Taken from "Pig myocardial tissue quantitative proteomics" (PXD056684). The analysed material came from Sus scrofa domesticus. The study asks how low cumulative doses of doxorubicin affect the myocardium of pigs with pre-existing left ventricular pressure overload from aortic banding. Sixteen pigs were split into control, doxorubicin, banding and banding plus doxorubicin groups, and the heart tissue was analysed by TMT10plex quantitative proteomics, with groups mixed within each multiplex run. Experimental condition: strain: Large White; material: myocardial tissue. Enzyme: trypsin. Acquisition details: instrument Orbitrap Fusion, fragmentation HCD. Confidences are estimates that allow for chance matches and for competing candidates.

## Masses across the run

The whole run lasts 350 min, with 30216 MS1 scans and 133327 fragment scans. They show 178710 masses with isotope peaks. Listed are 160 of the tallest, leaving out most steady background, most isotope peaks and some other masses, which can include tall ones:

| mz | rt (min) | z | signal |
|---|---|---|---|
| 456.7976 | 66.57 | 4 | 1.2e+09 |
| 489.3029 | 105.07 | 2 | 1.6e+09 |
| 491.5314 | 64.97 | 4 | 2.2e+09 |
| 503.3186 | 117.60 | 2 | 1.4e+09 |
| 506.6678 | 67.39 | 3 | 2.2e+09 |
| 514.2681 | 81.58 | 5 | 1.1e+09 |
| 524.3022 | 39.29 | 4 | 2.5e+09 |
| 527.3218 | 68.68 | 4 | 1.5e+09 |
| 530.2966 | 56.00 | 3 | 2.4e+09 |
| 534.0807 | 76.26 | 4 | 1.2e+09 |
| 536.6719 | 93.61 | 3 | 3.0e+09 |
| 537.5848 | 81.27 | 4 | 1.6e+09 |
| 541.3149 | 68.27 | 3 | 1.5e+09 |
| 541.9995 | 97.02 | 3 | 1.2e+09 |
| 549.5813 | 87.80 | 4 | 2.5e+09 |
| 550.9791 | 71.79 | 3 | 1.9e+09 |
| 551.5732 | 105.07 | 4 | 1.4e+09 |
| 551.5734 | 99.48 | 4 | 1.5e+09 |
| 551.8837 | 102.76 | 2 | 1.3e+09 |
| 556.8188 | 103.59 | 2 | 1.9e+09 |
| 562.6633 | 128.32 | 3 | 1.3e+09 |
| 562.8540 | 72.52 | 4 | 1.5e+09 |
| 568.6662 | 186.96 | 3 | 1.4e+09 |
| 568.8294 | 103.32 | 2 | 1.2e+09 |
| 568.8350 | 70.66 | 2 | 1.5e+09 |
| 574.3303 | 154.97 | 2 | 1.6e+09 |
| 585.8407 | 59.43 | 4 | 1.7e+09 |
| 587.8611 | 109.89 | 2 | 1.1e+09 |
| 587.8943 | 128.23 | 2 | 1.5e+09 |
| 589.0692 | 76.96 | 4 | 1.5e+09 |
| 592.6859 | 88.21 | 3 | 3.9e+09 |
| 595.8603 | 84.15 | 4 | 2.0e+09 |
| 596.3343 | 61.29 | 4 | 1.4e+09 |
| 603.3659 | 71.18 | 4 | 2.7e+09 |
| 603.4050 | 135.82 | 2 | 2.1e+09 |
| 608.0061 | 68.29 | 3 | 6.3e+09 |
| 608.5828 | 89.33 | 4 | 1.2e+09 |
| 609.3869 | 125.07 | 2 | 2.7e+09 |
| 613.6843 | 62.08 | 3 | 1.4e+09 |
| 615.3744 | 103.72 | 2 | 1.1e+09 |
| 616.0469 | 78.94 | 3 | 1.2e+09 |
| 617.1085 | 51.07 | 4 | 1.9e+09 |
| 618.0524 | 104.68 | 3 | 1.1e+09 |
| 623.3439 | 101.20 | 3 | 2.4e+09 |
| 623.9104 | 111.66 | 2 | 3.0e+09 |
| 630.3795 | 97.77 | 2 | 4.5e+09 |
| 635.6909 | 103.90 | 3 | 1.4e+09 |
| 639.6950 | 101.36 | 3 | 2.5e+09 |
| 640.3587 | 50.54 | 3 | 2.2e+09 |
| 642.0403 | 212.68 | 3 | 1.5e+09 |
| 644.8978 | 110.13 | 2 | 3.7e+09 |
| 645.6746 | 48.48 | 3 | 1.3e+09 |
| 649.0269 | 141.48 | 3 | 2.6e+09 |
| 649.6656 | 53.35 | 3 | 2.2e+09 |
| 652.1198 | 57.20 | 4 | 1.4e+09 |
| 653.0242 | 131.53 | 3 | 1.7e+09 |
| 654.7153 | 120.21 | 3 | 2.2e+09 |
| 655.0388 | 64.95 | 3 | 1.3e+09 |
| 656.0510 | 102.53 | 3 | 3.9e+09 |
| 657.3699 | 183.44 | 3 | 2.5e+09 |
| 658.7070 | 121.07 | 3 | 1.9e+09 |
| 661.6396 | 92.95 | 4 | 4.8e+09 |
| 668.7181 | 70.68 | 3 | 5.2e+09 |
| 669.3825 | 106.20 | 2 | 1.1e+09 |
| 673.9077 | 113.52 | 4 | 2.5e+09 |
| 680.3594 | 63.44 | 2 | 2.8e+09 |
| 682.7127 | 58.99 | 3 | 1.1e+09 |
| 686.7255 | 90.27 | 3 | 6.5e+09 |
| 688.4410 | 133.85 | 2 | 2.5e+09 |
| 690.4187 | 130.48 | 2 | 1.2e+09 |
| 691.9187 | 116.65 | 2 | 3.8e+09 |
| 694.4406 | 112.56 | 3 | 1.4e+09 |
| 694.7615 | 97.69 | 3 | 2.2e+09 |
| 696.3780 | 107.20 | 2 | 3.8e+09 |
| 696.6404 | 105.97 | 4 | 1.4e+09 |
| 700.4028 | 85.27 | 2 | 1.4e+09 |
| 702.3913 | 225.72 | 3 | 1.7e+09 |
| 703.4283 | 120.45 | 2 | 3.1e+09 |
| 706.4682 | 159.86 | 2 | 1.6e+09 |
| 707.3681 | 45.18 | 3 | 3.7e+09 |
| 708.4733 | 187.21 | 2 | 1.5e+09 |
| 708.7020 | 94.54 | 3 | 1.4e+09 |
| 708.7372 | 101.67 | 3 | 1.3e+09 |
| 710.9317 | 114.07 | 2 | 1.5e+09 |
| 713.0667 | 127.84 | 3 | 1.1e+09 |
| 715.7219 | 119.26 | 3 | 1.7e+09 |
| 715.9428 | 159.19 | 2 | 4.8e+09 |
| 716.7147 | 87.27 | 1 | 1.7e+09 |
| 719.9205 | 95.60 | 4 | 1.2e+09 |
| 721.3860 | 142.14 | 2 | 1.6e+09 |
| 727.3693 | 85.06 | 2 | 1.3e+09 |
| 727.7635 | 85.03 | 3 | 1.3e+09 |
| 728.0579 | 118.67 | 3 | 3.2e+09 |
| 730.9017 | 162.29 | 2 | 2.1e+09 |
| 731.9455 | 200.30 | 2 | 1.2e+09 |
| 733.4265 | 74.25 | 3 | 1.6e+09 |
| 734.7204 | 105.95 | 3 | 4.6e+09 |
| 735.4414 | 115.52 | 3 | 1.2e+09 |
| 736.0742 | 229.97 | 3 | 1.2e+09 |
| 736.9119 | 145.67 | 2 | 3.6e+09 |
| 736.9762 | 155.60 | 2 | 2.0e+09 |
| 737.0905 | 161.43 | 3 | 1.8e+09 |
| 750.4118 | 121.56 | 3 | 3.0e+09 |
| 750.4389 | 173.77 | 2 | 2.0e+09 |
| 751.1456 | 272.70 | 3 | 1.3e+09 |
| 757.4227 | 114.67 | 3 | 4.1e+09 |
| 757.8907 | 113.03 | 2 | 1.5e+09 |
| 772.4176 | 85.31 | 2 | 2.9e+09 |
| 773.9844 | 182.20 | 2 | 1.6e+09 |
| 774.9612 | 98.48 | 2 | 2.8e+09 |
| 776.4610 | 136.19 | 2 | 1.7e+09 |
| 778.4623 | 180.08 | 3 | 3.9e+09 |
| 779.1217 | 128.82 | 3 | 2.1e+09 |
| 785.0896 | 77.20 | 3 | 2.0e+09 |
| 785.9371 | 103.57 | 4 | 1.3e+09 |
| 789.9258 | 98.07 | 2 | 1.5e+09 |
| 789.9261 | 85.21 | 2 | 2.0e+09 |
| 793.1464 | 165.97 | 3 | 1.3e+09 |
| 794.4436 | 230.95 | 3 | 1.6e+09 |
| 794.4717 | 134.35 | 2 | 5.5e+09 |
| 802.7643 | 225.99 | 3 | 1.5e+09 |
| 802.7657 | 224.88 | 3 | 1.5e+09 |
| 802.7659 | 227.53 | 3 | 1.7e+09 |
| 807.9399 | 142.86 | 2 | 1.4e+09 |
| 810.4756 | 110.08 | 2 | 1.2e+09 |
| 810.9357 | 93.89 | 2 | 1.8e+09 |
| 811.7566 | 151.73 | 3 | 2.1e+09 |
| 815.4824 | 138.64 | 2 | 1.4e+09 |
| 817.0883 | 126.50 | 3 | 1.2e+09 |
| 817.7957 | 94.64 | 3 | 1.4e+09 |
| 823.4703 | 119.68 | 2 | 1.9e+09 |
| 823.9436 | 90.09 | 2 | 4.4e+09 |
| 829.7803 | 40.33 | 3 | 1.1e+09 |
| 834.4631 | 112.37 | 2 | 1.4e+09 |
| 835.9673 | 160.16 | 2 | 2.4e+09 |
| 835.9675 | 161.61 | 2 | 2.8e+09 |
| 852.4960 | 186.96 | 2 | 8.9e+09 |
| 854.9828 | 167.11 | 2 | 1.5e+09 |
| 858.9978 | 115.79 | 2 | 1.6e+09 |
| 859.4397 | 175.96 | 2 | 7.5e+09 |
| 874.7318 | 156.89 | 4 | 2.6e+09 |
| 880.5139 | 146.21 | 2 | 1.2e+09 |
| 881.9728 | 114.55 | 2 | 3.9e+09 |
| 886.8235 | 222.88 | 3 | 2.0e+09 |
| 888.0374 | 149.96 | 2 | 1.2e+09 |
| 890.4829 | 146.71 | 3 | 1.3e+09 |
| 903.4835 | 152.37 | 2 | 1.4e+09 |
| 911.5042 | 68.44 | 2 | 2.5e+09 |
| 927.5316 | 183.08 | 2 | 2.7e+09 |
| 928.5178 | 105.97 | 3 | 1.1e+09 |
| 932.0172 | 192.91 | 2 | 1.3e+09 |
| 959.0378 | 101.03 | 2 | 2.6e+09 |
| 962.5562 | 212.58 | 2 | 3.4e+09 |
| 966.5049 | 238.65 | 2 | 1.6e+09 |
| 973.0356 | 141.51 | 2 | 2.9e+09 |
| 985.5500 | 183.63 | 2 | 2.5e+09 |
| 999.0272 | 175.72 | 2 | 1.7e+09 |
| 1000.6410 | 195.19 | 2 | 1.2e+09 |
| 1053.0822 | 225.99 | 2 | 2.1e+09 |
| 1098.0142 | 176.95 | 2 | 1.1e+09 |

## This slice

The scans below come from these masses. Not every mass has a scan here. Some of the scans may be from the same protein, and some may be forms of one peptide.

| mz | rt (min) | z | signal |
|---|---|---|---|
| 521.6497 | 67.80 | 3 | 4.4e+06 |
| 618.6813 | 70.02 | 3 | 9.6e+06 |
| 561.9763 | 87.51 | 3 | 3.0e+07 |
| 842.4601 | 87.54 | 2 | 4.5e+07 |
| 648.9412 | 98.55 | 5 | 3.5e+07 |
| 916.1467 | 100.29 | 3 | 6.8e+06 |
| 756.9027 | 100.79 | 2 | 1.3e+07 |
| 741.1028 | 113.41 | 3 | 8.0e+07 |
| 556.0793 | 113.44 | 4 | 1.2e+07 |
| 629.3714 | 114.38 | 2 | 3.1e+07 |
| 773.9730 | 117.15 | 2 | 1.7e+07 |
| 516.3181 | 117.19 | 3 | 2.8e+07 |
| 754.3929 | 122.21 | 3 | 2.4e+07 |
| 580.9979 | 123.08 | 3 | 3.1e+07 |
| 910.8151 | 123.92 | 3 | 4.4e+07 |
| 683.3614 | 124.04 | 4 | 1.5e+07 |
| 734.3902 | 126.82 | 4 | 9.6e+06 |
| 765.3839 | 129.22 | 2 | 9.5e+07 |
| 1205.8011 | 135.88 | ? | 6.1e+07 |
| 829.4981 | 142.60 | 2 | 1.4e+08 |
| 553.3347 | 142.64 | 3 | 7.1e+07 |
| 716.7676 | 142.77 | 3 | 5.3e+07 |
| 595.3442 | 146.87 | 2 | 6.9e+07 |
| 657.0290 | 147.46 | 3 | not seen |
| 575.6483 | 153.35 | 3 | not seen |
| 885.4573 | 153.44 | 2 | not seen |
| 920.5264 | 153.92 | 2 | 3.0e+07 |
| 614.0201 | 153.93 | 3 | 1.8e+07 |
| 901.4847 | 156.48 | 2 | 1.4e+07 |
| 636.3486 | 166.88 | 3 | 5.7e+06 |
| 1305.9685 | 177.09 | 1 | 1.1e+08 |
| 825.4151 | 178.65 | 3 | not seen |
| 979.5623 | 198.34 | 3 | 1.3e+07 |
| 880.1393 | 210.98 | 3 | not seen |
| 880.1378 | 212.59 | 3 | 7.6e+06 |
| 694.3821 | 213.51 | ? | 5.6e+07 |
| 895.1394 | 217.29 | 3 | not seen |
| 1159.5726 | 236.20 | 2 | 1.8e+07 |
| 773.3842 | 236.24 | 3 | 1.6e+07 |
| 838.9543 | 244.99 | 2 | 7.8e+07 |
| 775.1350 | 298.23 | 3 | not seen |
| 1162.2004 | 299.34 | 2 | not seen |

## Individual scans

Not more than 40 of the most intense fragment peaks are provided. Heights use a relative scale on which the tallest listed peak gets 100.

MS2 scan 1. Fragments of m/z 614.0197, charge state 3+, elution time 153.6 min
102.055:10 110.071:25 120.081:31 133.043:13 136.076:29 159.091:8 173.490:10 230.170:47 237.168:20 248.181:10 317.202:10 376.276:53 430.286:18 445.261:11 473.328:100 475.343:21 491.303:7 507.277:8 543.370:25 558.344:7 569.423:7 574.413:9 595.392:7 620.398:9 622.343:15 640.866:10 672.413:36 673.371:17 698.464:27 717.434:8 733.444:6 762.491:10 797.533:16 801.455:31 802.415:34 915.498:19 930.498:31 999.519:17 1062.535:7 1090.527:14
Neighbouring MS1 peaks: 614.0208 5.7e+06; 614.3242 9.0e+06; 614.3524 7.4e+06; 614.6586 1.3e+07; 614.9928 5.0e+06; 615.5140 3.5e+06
Leading candidate: [TMT6plex]-SQIDELYSTVK[TMT6plex]V (99%)
Explained peaks: imm E (102.06), imm Y (136.08), intact tag (230.17), b1 (317.20), b2 (445.26), y2 (475.34), b3 (558.34), y3 (574.41), b4 (673.37), y5 (762.49), b5 (802.42), b6 (915.50)

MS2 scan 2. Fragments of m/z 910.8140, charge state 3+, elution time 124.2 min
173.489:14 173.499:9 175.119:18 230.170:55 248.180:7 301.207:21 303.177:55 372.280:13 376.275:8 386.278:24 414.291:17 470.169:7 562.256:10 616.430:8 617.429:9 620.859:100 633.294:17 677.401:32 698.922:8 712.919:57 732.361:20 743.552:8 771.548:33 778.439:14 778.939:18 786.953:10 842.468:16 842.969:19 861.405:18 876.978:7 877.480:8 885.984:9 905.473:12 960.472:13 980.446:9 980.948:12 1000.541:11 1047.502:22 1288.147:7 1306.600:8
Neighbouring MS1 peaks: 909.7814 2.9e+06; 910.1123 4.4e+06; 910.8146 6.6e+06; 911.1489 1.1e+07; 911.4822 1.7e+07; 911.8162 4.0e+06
Leading candidate: [TMT6plex]-ALK[TMT6plex]PPC[Carbamidomethyl]DLAMQSVEVAGSDGAR (99%)
Explained peaks: y1 (175.12), intact tag (230.17), b1 (301.21), y3 (303.18), b3^2 (386.28), b2 (414.29), internal-PPC[Carbamidomethyl]D (470.17), y6 (562.26), b7^2 (620.86), y7 (633.29), b8^2 (677.40), b9^2 (712.92), y8 (732.36), a3 (743.55), b3 (771.55), b10^2 (778.44), b10^2 isotope (778.94), b11^2 (842.47), b11^2 isotope (842.97), y9 (861.41), b12-H2O^2 (876.98), b12-H2O^2 isotope (877.48), b12^2 (885.98), y10 (960.47), y19^2 (980.45), y19^2 isotope (980.95), y11 (1047.50), y13 (1306.60)

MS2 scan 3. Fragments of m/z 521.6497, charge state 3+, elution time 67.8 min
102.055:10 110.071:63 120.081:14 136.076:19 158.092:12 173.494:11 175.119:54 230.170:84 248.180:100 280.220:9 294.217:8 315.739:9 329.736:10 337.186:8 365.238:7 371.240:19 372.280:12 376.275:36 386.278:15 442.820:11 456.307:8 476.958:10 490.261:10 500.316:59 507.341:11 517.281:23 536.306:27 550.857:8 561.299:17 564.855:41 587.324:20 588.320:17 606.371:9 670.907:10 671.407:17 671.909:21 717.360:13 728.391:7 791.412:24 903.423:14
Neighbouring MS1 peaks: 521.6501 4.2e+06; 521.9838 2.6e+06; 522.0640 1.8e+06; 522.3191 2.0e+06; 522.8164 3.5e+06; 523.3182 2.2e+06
Leading candidate: [TMT6plex]-K[TMT6plex]AILEDM[Oxidation]LR (99%)
Explained peaks: imm E (102.06), y1-NH3 (158.09), y1 (175.12), intact tag (230.17), b1^2 (294.22), b2^2 (329.74), y3-CH4SO (371.24), b3^2 (386.28), b4^2 (442.82), prec-CH4SO^3 (500.32), b5^2 (507.34), b6^2 (564.86), y6-CH4SO (728.39)

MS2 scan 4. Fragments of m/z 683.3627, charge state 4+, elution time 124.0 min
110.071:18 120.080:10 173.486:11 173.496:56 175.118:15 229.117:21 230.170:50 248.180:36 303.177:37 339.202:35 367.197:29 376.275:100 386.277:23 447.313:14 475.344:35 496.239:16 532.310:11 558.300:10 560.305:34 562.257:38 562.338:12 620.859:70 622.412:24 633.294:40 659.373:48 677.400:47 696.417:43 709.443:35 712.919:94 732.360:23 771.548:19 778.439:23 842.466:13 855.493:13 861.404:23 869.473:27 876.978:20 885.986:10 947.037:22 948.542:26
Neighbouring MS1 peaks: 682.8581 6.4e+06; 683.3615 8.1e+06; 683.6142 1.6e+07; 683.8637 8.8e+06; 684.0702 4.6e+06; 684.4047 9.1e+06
Same neutral mass as scan 2, at another charge and at about the same time. Shared peaks include scan 2's b11^2, b12^2, y1, y3, y6, y7, y8 and y9.
Leading candidate: [TMT6plex]-ALK[TMT6plex]PPC[Carbamidomethyl]DLAMQSVEVAGSDGAR (99%)
Explained peaks: y1 (175.12), internal-DL (229.12), intact tag (230.17), y3 (303.18), b3^2 (386.28), y6 (562.26), b7^2 (620.86), y7 (633.29), b8^2 (677.40), b9^2 (712.92), y8 (732.36), b3 (771.55), b10^2 (778.44), b11^2 (842.47), y9 (861.40), b12-H2O^2 (876.98), b12^2 (885.99)

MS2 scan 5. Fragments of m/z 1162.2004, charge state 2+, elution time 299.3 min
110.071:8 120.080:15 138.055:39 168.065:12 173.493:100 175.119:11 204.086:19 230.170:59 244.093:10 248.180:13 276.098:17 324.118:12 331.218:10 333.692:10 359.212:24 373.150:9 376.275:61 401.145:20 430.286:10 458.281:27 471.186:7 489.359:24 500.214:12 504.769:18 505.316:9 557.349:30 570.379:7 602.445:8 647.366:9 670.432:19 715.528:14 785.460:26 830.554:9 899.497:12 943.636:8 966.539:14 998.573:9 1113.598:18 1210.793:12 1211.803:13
Leading candidate: [TMT6plex]-EVVLDNVDPAVLDLIIK[TMT6plex] (99%)
Explained peaks: intact tag (230.17), a1 (331.22), b1 (359.21), y1 (376.28), a2 (430.29), b2 (458.28), y2 (489.36), b3 (557.35), y3 (602.45), b4 (670.43), y4 (715.53), b5 (785.46), y5 (830.55), b6 (899.50), y6 (943.64), b7 (998.57), b8 (1113.60), y9 (1210.79), y9 isotope (1211.80)

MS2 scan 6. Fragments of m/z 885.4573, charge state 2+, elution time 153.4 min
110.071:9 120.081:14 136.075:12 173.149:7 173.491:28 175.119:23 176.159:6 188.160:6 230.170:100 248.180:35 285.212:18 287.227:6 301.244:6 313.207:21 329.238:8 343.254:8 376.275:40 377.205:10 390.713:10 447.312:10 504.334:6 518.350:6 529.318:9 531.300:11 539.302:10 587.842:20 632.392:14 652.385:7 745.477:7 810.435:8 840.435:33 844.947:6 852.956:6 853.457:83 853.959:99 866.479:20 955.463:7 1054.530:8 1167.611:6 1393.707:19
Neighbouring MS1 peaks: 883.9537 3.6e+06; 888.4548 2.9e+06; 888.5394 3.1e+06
Leading candidate: [TMT6plex]-M[Oxidation]PELVDFQQYVR (99%)
Explained peaks: imm F (120.08), imm Y (136.08), y1 (175.12), intact tag (230.17), b1 (377.21), b3-CH4SO (539.30), b4-CH4SO (652.39), y6 (840.44), prec-CH4SO^2 (853.46), prec-CH4SO^2 isotope (853.96), b6-CH4SO (866.48), y7 (955.46), y8 (1054.53), y9 (1167.61), y11 (1393.71)

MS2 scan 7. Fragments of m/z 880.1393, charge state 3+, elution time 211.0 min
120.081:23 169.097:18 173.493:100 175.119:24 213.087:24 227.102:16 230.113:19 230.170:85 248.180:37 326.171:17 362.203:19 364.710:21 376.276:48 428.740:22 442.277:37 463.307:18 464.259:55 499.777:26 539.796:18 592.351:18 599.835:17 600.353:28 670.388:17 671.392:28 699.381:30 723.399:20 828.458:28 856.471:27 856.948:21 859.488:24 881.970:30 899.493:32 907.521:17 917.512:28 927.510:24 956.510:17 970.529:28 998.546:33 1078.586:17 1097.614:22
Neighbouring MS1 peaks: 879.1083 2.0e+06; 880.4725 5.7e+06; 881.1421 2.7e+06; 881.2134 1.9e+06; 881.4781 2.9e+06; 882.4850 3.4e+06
Leading candidate: [TMT6plex]-AVAEAGQAAVTQAAEAAASAVEPVAR (90%)
Explained peaks: y1 (175.12), internal-AAS (230.11), intact tag (230.17), internal-VEP (326.17), y4 (442.28), b4 (600.35), y6 (670.39), b5 (671.39), y8 (828.46), b7 (856.47), y9 (899.49), b8 (927.51), y10 (970.53), b9 (998.55), b10 (1097.61)

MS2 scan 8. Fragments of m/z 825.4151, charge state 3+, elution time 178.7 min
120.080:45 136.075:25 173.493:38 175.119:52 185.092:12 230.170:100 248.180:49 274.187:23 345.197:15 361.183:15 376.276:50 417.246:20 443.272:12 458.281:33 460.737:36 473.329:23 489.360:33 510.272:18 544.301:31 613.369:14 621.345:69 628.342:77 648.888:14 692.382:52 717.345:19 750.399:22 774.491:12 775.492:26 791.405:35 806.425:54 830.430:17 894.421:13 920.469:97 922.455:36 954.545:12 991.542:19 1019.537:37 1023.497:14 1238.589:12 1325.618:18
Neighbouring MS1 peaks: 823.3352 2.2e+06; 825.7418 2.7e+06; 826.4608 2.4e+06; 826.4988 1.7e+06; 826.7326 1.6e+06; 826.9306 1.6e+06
Leading candidate: [TMT6plex]-DLYANNVLSGGTTM[Oxidation]YPGIADR picked at isotope +1 (90%)
Explained peaks: imm Y (136.08), y1 (175.12), intact tag (230.17), b1 (345.20), y3 (361.18), b2 (458.28), b3 (621.35), y6 (628.34), b4 (692.38), y7 (791.41), b5 (806.43), b6 (920.47), a7 (991.54), b7 (1019.54)

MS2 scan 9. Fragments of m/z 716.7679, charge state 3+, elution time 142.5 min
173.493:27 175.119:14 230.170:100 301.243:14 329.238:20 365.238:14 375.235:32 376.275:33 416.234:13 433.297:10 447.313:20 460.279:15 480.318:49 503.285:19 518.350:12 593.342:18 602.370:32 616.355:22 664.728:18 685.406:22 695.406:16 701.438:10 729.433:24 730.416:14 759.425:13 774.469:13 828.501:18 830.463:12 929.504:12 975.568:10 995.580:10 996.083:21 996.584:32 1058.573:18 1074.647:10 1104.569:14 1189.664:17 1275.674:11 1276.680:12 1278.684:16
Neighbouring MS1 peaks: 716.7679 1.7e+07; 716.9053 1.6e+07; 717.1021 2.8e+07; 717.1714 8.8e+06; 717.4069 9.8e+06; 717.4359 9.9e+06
Leading candidate: [TMT6plex]-GELSLVFVDK[TMT6plex]PEK[TMT6plex] (99%)
Explained peaks: intact tag (230.17), y1 (376.28), b2 (416.23), y4^2 (480.32), y3 (602.37), b4 (616.36), a5 (701.44), b5 (729.43), b6 (828.50), b7 (975.57), b8 (1074.65), b9 (1189.66)

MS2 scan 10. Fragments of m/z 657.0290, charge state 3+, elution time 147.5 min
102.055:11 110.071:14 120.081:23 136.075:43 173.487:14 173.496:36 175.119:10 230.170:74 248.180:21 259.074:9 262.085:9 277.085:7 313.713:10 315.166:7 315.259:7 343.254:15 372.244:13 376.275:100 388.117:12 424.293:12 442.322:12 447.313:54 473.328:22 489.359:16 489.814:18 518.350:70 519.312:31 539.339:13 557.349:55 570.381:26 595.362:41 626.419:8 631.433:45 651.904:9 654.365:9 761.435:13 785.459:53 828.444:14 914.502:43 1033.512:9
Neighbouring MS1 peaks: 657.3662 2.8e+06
Leading candidate: [TMT6plex]-LVDVEEM[Oxidation]NYLAAK[TMT6plex] (99%)
Explained peaks: imm E (102.06), imm Y (136.08), intact tag (230.17), internal-EM[Oxidation]-H2O (259.07), internal-M[Oxidation]N (262.09), internal-EM[Oxidation] (277.09), a1 (315.26), b1 (343.25), y1 (376.28), b2 (442.32), y2 (447.31), y3 (518.35), b3-H2O (539.34), b3 (557.35), y4 (631.43), b5 (785.46), b6 (914.50)

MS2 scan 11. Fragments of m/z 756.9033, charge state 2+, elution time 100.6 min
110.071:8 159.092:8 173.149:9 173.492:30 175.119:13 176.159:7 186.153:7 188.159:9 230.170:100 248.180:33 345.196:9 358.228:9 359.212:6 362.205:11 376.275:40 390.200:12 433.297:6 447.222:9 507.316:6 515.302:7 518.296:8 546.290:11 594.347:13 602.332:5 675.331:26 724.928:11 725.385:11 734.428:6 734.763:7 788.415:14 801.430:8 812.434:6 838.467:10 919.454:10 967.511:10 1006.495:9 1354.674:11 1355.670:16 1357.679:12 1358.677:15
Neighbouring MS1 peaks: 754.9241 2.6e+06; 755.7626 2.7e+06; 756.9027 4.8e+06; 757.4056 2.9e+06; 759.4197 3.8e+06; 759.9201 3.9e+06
Leading candidate: [TMT6plex]-C[Carbamidomethyl]GVEIMSMK[TMT6plex] (99%)
Explained peaks: intact tag (230.17), a1 (362.21), y1 (376.28), b1 (390.20), b2 (447.22), y2 (507.32), a3 (518.30), b3 (546.29), y3 (594.35), b4 (675.33), y4 (725.39), b5 (788.42), y5 (838.47), b6 (919.45), y6 (967.51), b7 (1006.50)

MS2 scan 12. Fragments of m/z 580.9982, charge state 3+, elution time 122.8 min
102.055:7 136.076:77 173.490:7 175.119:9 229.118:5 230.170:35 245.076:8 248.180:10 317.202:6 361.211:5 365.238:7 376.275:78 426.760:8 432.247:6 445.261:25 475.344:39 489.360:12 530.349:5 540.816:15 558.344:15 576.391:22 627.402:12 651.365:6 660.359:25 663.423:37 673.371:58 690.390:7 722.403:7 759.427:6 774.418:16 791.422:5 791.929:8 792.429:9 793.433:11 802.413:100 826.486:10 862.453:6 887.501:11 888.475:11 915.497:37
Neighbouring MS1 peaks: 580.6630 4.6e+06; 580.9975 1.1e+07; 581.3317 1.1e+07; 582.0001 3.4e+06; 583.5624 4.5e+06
Against scan 1, this peptide measures about 99.06 Da lighter. Recurring here: scan 1's b1, b2, b3, b4, b5 and b6. Shifted by that mass: that scan's y2 to 376.28 (y1 here), y3 to 475.34 (y2 here), y5 to 663.42 (y4 here).
Leading candidate: [TMT6plex]-SQIDELYSTVK[TMT6plex] (99%)
Explained peaks: imm E (102.06), imm Y (136.08), internal-ID (229.12), intact tag (230.17), internal-DE (245.08), b1 (317.20), y1 (376.28), b2 (445.26), y2 (475.34), a3 (530.35), b3 (558.34), y3 (576.39), y4 (663.42), b4 (673.37), a5 (774.42), b5 (802.41), y5 (826.49), a6 (887.50), b6 (915.50)

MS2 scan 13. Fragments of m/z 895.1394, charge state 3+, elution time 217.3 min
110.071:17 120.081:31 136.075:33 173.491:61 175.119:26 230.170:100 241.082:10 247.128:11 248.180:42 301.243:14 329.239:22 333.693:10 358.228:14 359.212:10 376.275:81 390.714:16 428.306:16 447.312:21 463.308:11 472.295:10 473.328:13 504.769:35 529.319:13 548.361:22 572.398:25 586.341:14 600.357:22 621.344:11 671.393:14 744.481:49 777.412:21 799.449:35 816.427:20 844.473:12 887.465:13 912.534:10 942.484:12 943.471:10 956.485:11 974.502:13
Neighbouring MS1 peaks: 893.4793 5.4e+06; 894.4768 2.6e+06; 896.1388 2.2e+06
Leading candidate: [TMT6plex]-DLQTEASLDSVLC[Carbamidomethyl]YDPVTAK[TMT6plex] (90%)
Explained peaks: imm Y (136.08), intact tag (230.17), y1 (376.28), y2 (447.31), y3 (548.36), b3 (586.34), y5 (744.48), b5 (816.43), b6 (887.47), b7-H2O (956.49), b7 (974.50)

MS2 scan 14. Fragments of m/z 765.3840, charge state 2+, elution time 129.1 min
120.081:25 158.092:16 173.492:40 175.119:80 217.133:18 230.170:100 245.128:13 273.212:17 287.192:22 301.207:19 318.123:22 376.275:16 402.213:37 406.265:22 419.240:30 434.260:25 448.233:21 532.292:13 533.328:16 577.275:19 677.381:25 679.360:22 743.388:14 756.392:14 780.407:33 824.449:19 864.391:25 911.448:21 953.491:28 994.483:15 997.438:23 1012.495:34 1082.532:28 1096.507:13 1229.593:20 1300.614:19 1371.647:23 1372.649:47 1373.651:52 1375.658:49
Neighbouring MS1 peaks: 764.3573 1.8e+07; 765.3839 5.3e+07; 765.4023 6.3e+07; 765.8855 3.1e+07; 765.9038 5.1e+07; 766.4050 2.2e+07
Leading candidate: [TMT6plex]-GFVGSFEELC[Carbamidomethyl]R (99%)
Explained peaks: imm F (120.08), y1-NH3 (158.09), y1 (175.12), intact tag (230.17), b1 (287.19), y2-NH3 (318.12), a2 (406.27), b2 (434.26), y3 (448.23), b3 (533.33), y4 (577.28), b5 (677.38), b6 (824.45), b7 (953.49), y8 (997.44), b8 (1082.53), y9 (1096.51)
Probably co-isolated: [TMT6plex]-AGSSFTMTVPFR [z=2] - y3 (419.24), b4 (532.29), b5 (679.36), b6 (780.41), b7 (911.45), b8 (1012.50), y11 (1229.59)

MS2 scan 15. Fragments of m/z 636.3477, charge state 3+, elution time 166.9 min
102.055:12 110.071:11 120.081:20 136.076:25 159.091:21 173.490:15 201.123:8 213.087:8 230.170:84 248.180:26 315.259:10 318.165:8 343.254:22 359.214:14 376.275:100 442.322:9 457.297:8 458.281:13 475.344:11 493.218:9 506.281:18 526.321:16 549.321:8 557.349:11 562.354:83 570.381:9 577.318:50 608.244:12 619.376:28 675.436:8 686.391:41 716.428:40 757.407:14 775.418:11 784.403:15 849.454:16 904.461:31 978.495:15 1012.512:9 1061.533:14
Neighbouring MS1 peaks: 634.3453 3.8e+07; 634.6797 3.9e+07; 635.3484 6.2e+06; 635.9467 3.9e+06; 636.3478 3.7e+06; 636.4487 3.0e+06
Leading candidate: [TMT6plex]-EFAPTEVNDIWK[TMT6plex] (99%)
Explained peaks: imm E (102.06), imm F (120.08), imm W (159.09), intact tag (230.17), b1 (359.21), y1 (376.28), b2 (506.28), a3 (549.32), y2 (562.35), b3 (577.32), y3 (675.44), b5-H2O (757.41), b5 (775.42), b6 (904.46)
Probably co-isolated: [TMT6plex]-VEVEYETLPGWK[TMT6plex] [z=3] - b2 (458.28), b3 (557.35), y3 (619.38), b4 (686.39), y4 (716.43), b5 (849.45), b6 (978.50)

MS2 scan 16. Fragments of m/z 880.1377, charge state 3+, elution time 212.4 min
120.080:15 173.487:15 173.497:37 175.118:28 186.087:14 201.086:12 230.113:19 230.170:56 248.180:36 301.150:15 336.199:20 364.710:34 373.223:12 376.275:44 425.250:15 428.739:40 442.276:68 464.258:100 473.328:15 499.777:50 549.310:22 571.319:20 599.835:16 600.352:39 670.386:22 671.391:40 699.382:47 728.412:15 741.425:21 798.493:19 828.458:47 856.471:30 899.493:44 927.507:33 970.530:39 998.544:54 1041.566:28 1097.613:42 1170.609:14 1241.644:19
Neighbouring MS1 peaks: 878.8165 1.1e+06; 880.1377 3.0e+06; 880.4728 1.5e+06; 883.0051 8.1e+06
The same precursor as scan 7. The peaks in common include that scan's b9, b10, y1, y4, y6, y8, y9 and y10.
Leading candidate: [TMT6plex]-AVAEAGQAAVTQAAEAAASAVEPVAR (99%)
Explained peaks: y1 (175.12), internal-GQ (186.09), internal-AE (201.09), internal-TQ (230.11), intact tag (230.17), internal-TQA (301.15), y4-NH3 (425.25), y4 (442.28), y5 (571.32), b4 (600.35), y6 (670.39), b5 (671.39), b6 (728.41), y7 (741.43), y8 (828.46), b7 (856.47), y9 (899.49), b8 (927.51), y10 (970.53), b9 (998.54), y11 (1041.57), b10 (1097.61), y12 (1170.61), y13 (1241.64)

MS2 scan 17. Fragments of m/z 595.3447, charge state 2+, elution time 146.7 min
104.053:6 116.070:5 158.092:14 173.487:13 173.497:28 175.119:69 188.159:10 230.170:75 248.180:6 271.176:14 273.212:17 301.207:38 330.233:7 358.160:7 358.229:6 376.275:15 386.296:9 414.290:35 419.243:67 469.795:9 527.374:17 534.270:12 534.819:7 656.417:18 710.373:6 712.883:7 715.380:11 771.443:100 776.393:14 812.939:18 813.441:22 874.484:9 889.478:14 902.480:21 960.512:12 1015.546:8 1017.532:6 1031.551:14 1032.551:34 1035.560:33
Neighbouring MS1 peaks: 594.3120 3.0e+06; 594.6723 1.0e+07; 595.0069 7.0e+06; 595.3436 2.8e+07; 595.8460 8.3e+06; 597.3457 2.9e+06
Leading candidate: [TMT6plex]-AILEDMLR (99%)
Explained peaks: imm M (104.05), y1-NH3 (158.09), y1 (175.12), intact tag (230.17), y2-NH3 (271.18), a1 (273.21), b1 (301.21), internal-LED (358.16), a2 (386.30), b2 (414.29), y3 (419.24), b3 (527.37), y4 (534.27), b4 (656.42), b5 (771.44), y6 (776.39), a6 (874.48), y7 (889.48), b6 (902.48)

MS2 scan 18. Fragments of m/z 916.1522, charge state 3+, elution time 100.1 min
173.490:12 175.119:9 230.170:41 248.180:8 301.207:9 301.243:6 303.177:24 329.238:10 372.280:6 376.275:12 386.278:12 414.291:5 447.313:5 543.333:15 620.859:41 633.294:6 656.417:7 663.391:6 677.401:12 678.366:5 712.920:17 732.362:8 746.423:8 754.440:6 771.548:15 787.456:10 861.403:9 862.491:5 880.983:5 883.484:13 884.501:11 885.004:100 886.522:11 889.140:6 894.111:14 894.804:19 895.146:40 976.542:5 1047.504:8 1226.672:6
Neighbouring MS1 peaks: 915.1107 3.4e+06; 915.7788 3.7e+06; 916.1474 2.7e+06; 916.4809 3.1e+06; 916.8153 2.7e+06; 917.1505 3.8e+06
Relative to scan 4, the neutral mass is about 16.01 Da heavier. Recurring here: scan 4's b7^2, b8^2, b9^2, y1, y3, y7, y8 and y9.
Leading candidate: [TMT6plex]-ALK[TMT6plex]PPC[Carbamidomethyl]DLAM[Oxidation]QSVEVAGSDGAR (90%)
Explained peaks: y1 (175.12), intact tag (230.17), b1 (301.21), y3 (303.18), b3^2 (386.28), b2 (414.29), b7^2 (620.86), y7 (633.29), b8^2 (677.40), b9^2 (712.92), y8 (732.36), b3 (771.55), y9 (861.40), y11 (1047.50)

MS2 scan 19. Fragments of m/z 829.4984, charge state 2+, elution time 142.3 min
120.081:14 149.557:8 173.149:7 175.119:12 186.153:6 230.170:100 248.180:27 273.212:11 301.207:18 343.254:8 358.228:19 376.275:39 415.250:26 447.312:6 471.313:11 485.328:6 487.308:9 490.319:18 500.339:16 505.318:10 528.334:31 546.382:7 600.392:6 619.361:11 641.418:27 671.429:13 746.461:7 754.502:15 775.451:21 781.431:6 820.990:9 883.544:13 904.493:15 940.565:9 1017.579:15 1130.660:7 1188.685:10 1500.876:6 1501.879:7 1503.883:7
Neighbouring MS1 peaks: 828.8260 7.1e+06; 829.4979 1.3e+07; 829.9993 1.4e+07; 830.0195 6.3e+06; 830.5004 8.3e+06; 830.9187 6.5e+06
Leading candidate: [TMT6plex]-ANLLLEGVENK[TMT6plex] (99%)
Explained peaks: intact tag (230.17), a1 (273.21), b1 (301.21), y1 (376.28), b2 (415.25), y2 (490.32), a3 (500.34), b3 (528.33), y3 (619.36), b4 (641.42), b5 (754.50), y5 (775.45), prec-NH3^2 (820.99), b6 (883.54), y6 (904.49), b7 (940.57), y7 (1017.58), y8 (1130.66)

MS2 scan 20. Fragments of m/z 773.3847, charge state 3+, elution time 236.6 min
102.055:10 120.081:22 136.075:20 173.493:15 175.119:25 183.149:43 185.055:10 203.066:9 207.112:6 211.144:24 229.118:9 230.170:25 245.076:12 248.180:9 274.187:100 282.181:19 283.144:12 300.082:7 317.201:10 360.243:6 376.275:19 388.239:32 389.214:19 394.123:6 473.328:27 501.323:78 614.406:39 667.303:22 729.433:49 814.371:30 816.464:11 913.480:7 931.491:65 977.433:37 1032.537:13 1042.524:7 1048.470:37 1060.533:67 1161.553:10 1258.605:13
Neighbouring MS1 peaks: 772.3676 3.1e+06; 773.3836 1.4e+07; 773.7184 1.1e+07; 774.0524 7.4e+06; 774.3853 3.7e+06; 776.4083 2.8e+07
Leading candidate: [TMT6plex]-SAILDSDEPLAYFYDDVR (99%)
Explained peaks: imm E (102.06), imm F (120.08), imm Y (136.08), y1 (175.12), internal-PL-CO (183.15), internal-DS-H2O (185.06), internal-DS (203.07), internal-PL (211.14), internal-LD (229.12), intact tag (230.17), internal-DE (245.08), y2 (274.19), internal-PLA (282.18), b1 (317.20), a2 (360.24), b2 (388.24), y3 (389.21), internal-YDD (394.12), a3 (473.33), b3 (501.32), b4 (614.41), y5 (667.30), b5 (729.43), y6 (814.37), b6 (816.46), b7-H2O (913.48), b7 (931.49), y7 (977.43), a8 (1032.54), b8-H2O (1042.52), y8 (1048.47), b8 (1060.53), y9 (1161.55), y10 (1258.61)

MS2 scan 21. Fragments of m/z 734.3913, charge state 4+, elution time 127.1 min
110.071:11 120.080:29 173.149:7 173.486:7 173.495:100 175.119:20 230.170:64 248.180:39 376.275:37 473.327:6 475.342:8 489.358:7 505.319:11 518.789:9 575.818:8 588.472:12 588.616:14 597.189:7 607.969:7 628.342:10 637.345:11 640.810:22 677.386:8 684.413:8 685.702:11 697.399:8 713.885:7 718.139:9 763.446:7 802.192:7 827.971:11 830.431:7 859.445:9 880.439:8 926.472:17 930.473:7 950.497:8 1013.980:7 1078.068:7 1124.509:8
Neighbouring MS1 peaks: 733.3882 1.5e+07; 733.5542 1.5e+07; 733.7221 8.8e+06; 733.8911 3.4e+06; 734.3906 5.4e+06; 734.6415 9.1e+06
Leading candidate: [TMT6plex]-MGSIFDREDEASPRPGSLAALEK[TMT6plex] (90%)
Explained peaks: imm F (120.08), intact tag (230.17), y1 (376.28), y2 (505.32), b9^2 (640.81), y11^2 (684.41), y17^3 (685.70), y13^2 (763.45), y14^2 (827.97), b6 (880.44)

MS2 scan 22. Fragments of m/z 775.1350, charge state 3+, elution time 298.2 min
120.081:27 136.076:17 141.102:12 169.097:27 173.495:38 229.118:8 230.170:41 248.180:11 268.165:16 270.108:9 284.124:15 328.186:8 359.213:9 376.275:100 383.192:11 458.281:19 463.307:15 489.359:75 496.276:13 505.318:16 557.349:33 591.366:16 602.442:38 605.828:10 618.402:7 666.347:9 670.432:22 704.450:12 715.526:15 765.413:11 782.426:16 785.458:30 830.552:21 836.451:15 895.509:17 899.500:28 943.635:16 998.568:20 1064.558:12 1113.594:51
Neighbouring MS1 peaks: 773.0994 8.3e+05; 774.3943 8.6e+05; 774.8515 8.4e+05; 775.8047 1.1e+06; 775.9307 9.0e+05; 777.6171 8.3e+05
The same neutral mass as scan 5, in a different charge state. Recurring here: that scan's b7, b8, y1, y2, y3, y4, y5 and y6.
Leading candidate: [TMT6plex]-EVVLDNVDPAVLDLIIK[TMT6plex] (99%)
Explained peaks: internal-PA-CO (141.10), internal-PA (169.10), internal-LD (229.12), intact tag (230.17), internal-PAV (268.17), internal-DPA (284.12), internal-VLD (328.19), b1 (359.21), y1 (376.28), internal-VDPA (383.19), b2 (458.28), y2 (489.36), internal-PAVLD (496.28), b3 (557.35), y3 (602.44), b4 (670.43), y4 (715.53), b5 (785.46), y5 (830.55), b6 (899.50), y6 (943.64), b7 (998.57), b8 (1113.59)

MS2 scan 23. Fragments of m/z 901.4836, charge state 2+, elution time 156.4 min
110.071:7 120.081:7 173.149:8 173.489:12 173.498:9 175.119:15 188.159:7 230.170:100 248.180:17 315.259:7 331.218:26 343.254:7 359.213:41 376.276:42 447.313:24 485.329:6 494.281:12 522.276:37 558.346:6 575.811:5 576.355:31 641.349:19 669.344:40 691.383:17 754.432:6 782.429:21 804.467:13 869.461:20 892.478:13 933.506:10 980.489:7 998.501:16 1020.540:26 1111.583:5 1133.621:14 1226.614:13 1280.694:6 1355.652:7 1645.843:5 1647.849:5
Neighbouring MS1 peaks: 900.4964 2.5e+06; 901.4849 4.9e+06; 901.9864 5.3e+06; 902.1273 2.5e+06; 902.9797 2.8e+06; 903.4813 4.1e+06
Leading candidate: [TMT6plex]-EYFLSEIDEAK[TMT6plex] (99%)
Explained peaks: imm F (120.08), intact tag (230.17), a1 (331.22), b1 (359.21), y1 (376.28), y2 (447.31), a2 (494.28), b2 (522.28), y3-H2O (558.35), y3 (576.36), a3 (641.35), b3 (669.34), y4 (691.38), a4 (754.43), b4 (782.43), y5 (804.47), b5 (869.46), prec-H2O^2 (892.48), y6 (933.51), b6-H2O (980.49), b6 (998.50), y7 (1020.54), b7 (1111.58), y8 (1133.62), b8 (1226.61), y9 (1280.69), b9 (1355.65)

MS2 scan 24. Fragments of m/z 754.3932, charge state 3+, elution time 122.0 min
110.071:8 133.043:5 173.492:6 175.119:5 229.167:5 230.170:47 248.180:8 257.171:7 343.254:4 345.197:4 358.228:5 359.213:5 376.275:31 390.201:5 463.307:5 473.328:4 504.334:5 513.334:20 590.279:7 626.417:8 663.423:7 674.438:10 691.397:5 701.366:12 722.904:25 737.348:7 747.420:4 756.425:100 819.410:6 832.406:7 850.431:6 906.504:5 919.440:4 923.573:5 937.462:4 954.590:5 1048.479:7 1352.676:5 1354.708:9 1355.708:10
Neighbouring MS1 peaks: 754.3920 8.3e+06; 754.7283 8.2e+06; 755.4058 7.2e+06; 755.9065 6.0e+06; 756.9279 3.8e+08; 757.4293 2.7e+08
Leading candidate: [TMT6plex]-QVEDMSEC[Carbamidomethyl]VGSALIHK[TMT6plex] (99%)
Explained peaks: imm H (110.07), imm C(cam) (133.04), intact tag (230.17), y2^2 (257.17), b1 (358.23), y1 (376.28), y2 (513.33), y3 (626.42), b4 (701.37), b5 (832.41), b6 (919.44), y7 (954.59), b7 (1048.48)

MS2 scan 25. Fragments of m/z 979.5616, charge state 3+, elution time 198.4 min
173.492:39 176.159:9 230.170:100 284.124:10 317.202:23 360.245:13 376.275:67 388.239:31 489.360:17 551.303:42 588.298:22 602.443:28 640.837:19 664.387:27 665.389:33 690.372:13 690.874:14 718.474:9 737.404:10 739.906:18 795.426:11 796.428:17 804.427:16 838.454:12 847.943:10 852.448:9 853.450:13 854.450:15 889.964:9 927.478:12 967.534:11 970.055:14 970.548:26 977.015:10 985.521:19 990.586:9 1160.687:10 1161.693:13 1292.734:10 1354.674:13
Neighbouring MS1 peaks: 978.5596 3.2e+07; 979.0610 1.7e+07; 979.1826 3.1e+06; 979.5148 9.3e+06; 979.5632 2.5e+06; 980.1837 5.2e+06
Leading candidate: none found

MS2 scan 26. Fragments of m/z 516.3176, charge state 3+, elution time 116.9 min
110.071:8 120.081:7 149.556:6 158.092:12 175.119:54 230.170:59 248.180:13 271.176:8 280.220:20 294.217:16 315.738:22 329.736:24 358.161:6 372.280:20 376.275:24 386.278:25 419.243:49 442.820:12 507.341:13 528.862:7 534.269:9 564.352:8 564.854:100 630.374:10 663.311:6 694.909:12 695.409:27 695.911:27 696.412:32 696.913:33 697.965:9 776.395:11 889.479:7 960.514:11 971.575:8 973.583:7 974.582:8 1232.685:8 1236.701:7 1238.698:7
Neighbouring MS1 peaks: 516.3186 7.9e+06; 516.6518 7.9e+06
Compared with scan 3, this peptide measures about 16.00 Da lighter. Recurring here: that scan's b1^2, b2^2, b3^2, b4^2, b5^2, b6^2 and y1.
Leading candidate: [TMT6plex]-K[TMT6plex]AILEDMLR (99%)
Explained peaks: y1-NH3 (158.09), y1 (175.12), intact tag (230.17), y2-NH3 (271.18), b1^2 (294.22), b2^2 (329.74), internal-LED (358.16), b3^2 (386.28), y3 (419.24), b4^2 (442.82), b5^2 (507.34), y4 (534.27), b6^2 (564.85), b7^2 (630.37), y5 (663.31), y6 (776.40), y7 (889.48), y8 (960.51)

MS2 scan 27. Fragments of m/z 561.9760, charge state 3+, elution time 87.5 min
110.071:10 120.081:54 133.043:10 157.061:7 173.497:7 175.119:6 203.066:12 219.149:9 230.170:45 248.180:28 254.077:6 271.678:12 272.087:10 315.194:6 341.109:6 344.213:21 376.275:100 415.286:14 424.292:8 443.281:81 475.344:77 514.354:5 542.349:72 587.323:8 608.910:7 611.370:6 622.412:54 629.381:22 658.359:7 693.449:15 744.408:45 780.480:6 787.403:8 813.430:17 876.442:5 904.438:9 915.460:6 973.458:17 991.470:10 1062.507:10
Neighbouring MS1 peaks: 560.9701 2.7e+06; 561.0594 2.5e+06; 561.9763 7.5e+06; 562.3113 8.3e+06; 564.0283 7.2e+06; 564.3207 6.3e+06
Leading candidate: [TMT6plex]-NVVSDC[Carbamidomethyl]SAFVK[TMT6plex] (99%)
Explained peaks: imm F (120.08), imm C(cam) (133.04), internal-SD (203.07), intact tag (230.17), b1 (344.21), y1 (376.28), a2 (415.29), b2 (443.28), y2 (475.34), a3 (514.35), b3 (542.35), b4-H2O (611.37), y3 (622.41), b4 (629.38), y4 (693.45), b5 (744.41), y5 (780.48), a6 (876.44), b6 (904.44), b7-H2O (973.46), b7 (991.47), b8 (1062.51)

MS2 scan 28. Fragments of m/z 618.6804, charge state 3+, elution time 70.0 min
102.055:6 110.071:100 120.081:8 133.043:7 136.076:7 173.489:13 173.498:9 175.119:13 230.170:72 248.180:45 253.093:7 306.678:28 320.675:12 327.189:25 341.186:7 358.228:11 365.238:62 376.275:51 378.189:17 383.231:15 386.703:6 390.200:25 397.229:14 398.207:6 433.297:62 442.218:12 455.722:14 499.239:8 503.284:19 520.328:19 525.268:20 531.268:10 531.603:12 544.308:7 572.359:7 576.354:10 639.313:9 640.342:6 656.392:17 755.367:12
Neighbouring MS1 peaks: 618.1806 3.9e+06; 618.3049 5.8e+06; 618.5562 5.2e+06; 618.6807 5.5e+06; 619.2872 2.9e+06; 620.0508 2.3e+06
Leading candidate: [TMT6plex]-QQLGHVEAWAEK[TMT6plex] (90%)
Explained peaks: imm E (102.06), imm H (110.07), intact tag (230.17), b1 (358.23), y1 (376.28), b5^2 (397.23), y3 (576.35), b4 (656.39)

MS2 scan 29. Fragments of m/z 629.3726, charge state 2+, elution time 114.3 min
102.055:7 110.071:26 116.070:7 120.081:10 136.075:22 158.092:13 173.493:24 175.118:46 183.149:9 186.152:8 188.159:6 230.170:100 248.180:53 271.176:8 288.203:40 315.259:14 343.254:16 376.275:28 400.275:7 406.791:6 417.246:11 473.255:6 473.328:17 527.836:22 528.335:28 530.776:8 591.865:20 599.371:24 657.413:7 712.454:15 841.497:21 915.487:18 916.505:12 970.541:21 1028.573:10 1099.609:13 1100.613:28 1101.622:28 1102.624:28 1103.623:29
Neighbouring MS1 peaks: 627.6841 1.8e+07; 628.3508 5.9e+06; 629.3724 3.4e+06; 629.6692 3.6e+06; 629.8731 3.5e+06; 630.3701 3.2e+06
Leading candidate: [TMT6plex]-LGQALEELR (99%)
Explained peaks: imm E (102.06), y1-NH3 (158.09), y1 (175.12), intact tag (230.17), y2-NH3 (271.18), y2 (288.20), a1 (315.26), b1 (343.25), b2 (400.28), y3 (417.25), b3 (528.34), b4 (599.37), b5 (712.45), b6 (841.50), y8 (915.49), b7 (970.54)

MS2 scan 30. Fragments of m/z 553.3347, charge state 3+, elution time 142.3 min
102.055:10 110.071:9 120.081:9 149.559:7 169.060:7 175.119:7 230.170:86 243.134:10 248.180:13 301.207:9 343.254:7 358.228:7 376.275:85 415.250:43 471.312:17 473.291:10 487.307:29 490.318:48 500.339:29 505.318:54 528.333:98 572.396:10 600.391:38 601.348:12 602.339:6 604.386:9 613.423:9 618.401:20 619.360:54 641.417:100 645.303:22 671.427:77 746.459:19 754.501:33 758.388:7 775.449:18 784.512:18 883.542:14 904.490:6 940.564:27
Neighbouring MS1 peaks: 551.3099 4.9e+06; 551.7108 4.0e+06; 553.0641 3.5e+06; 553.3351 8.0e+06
The same neutral mass as scan 19, at another charge and at about the same time. Recurring here: scan 19's b5, b6, b7, y1, y2, y3, y5 and y6.
Leading candidate: [TMT6plex]-ANLLLEGVENK[TMT6plex] (99%)
Explained peaks: imm E (102.06), intact tag (230.17), internal-LE (243.13), b1 (301.21), y1 (376.28), b2 (415.25), y2-NH3 (473.29), y2 (490.32), a3 (500.34), b3 (528.33), y3-H2O (601.35), y3-NH3 (602.34), a4 (613.42), y3 (619.36), b4 (641.42), b5 (754.50), y5 (775.45), b6 (883.54), y6 (904.49), b7 (940.56)

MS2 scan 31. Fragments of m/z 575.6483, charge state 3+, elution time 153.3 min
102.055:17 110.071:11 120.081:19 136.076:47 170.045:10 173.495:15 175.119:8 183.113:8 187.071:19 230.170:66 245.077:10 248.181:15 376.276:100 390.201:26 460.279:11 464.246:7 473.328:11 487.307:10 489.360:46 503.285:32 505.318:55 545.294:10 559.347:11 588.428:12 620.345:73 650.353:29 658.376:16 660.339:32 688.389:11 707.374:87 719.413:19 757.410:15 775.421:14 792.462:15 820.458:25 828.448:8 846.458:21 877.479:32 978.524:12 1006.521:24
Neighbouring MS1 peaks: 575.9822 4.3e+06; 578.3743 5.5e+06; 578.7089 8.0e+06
Leading candidate: [TMT6plex]-C[Carbamidomethyl]LFGLGEVDEK[TMT6plex] (99%)
Explained peaks: imm E (102.06), imm F (120.08), internal-GE (187.07), intact tag (230.17), internal-DE (245.08), y1 (376.28), b1 (390.20), y2-H2O (487.31), b2 (503.29), y2 (505.32), y3 (620.35), b3 (650.35), b4 (707.37), y4 (719.41), a5 (792.46), b5 (820.46), b6 (877.48), a7 (978.52), b7 (1006.52)

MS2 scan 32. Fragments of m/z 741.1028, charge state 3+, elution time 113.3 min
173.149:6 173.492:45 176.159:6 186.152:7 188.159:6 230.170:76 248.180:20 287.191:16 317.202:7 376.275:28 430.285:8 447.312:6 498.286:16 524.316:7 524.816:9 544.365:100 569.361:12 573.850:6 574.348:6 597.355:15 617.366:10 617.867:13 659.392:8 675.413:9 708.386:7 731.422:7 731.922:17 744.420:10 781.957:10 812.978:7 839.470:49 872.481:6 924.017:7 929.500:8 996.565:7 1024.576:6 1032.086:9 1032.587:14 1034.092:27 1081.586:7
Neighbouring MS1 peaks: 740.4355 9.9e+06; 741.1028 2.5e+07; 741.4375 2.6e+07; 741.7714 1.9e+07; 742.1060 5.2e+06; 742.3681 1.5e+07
Leading candidate: [TMT6plex]-GPNVFQGYLK[TMT6plex]DPAK[TMT6plex] (99%)
Explained peaks: intact tag (230.17), b1 (287.19), y1 (376.28), y2-NH3 (430.29), y2 (447.31), b3 (498.29), y3 (544.37), a4 (569.36), b4 (597.36), y4 (659.39), y8^2 (675.41), b5 (744.42), b10^2 (781.96), y10^2 (812.98), b11^2 (839.47), b6 (872.48), b7 (929.50)

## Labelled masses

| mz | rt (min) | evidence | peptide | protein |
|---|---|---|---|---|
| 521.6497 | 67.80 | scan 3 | [TMT6plex]-K[TMT6plex]AILEDM[Oxidation]LR | ACSL1 |
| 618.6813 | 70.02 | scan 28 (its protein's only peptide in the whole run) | [TMT6plex]-QQLGHVEAWAEK[TMT6plex] | AFDN (rests on one peptide) |
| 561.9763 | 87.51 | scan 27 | [TMT6plex]-NVVSDC[Carbamidomethyl]SAFVK[TMT6plex] | ACSL1 |
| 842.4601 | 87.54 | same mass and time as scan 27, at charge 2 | [TMT6plex]-NVVSDC[Carbamidomethyl]SAFVK[TMT6plex] | ACSL1 |
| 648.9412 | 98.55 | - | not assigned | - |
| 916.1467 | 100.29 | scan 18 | [TMT6plex]-ALK[TMT6plex]PPC[Carbamidomethyl]DLAM[Oxidation]QSVEVAGSDGAR | ACSL1 |
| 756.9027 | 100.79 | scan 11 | [TMT6plex]-C[Carbamidomethyl]GVEIMSMK[TMT6plex] | ACSL1 |
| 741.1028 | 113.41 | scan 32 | [TMT6plex]-GPNVFQGYLK[TMT6plex]DPAK[TMT6plex] | ACSL1 |
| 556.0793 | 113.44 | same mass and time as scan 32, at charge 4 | [TMT6plex]-GPNVFQGYLK[TMT6plex]DPAK[TMT6plex] | ACSL1 |
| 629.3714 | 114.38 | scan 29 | [TMT6plex]-LGQALEELR | Smoothelin (A0A8D0LSN2) |
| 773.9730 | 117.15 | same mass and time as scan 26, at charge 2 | [TMT6plex]-K[TMT6plex]AILEDMLR | ACSL1 |
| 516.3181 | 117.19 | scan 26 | [TMT6plex]-K[TMT6plex]AILEDMLR | ACSL1 |
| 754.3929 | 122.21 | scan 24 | [TMT6plex]-QVEDMSEC[Carbamidomethyl]VGSALIHK[TMT6plex] | ACSL1 |
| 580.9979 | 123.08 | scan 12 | [TMT6plex]-SQIDELYSTVK[TMT6plex] | ACSL1 |
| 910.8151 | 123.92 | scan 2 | [TMT6plex]-ALK[TMT6plex]PPC[Carbamidomethyl]DLAMQSVEVAGSDGAR | ACSL1 |
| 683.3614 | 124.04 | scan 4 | [TMT6plex]-ALK[TMT6plex]PPC[Carbamidomethyl]DLAMQSVEVAGSDGAR | ACSL1 |
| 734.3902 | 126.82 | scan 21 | [TMT6plex]-MGSIFDREDEASPRPGSLAALEK[TMT6plex] | Smoothelin (A0A8D0LSN2) |
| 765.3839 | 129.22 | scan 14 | [TMT6plex]-GFVGSFEELC[Carbamidomethyl]R | ACSL1 |
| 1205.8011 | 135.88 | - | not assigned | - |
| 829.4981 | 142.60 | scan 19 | [TMT6plex]-ANLLLEGVENK[TMT6plex] | ACSL1 |
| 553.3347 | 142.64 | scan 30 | [TMT6plex]-ANLLLEGVENK[TMT6plex] | ACSL1 |
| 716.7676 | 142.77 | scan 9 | [TMT6plex]-GELSLVFVDK[TMT6plex]PEK[TMT6plex] | ACSL1 |
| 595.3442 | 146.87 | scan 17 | [TMT6plex]-AILEDMLR | ACSL1 |
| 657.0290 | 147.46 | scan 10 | [TMT6plex]-LVDVEEM[Oxidation]NYLAAK[TMT6plex] | ACSL1 |
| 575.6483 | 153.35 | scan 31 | [TMT6plex]-C[Carbamidomethyl]LFGLGEVDEK[TMT6plex] | KLHL41 |
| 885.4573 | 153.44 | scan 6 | [TMT6plex]-M[Oxidation]PELVDFQQYVR | ACSL1 |
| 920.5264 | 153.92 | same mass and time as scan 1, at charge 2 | [TMT6plex]-SQIDELYSTVK[TMT6plex]V | ACSL1 |
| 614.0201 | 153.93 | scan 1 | [TMT6plex]-SQIDELYSTVK[TMT6plex]V | ACSL1 |
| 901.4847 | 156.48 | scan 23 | [TMT6plex]-EYFLSEIDEAK[TMT6plex] | KLHL41 |
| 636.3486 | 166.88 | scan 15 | [TMT6plex]-EFAPTEVNDIWK[TMT6plex] | KLHL41 |
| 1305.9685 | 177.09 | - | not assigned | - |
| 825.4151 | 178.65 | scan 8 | [TMT6plex]-DLYANNVLSGGTTM[Oxidation]YPGIADR picked at isotope +1 | a variant or close relative of ACTA1 |
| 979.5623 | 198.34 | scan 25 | not assigned | - |
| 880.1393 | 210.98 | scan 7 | [TMT6plex]-AVAEAGQAAVTQAAEAAASAVEPVAR | Smoothelin (A0A8D0LSN2) |
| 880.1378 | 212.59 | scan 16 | [TMT6plex]-AVAEAGQAAVTQAAEAAASAVEPVAR | Smoothelin (A0A8D0LSN2) |
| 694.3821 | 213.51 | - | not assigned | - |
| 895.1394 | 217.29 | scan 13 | [TMT6plex]-DLQTEASLDSVLC[Carbamidomethyl]YDPVTAK[TMT6plex] | KLHL41 |
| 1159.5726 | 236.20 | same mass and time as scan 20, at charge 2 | [TMT6plex]-SAILDSDEPLAYFYDDVR | ACSL1 |
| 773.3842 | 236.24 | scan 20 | [TMT6plex]-SAILDSDEPLAYFYDDVR | ACSL1 |
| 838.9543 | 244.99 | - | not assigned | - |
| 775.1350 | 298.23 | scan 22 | [TMT6plex]-EVVLDNVDPAVLDLIIK[TMT6plex] | KLHL41 |
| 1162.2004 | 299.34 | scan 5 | [TMT6plex]-EVVLDNVDPAVLDLIIK[TMT6plex] | KLHL41 |

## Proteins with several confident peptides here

- Scans 1, 2, 3, 4, 6, 9, 10, 11, 12, 14, 17, 18, 19, 20, 24, 26, 27, 30 and 32: 15 peptides of Long-chain-fatty-acid--CoA ligase (ACSL1, A0A0B8S0C6). These scans cover residues 13-24, 51-72, 74-91, 126-141, 194-217, 242-250, 293-303, 492-504, 513-526, 617-627, 633-641 and 688-699 of its 699 residues.
- Scans 5, 13, 15, 22, 23 and 31: 5 peptides of BBSome complex member BBS5 (KLHL41, A0A8D0JKT1). These scans cover residues 402-412, 415-431, 731-741, 749-768 and 901-912 of its 948 residues.
- Scans 7, 16, 21 and 29: 3 peptides of Smoothelin (A0A8D0LSN2). These scans cover residues 19-53 and 316-338 of its 513 residues.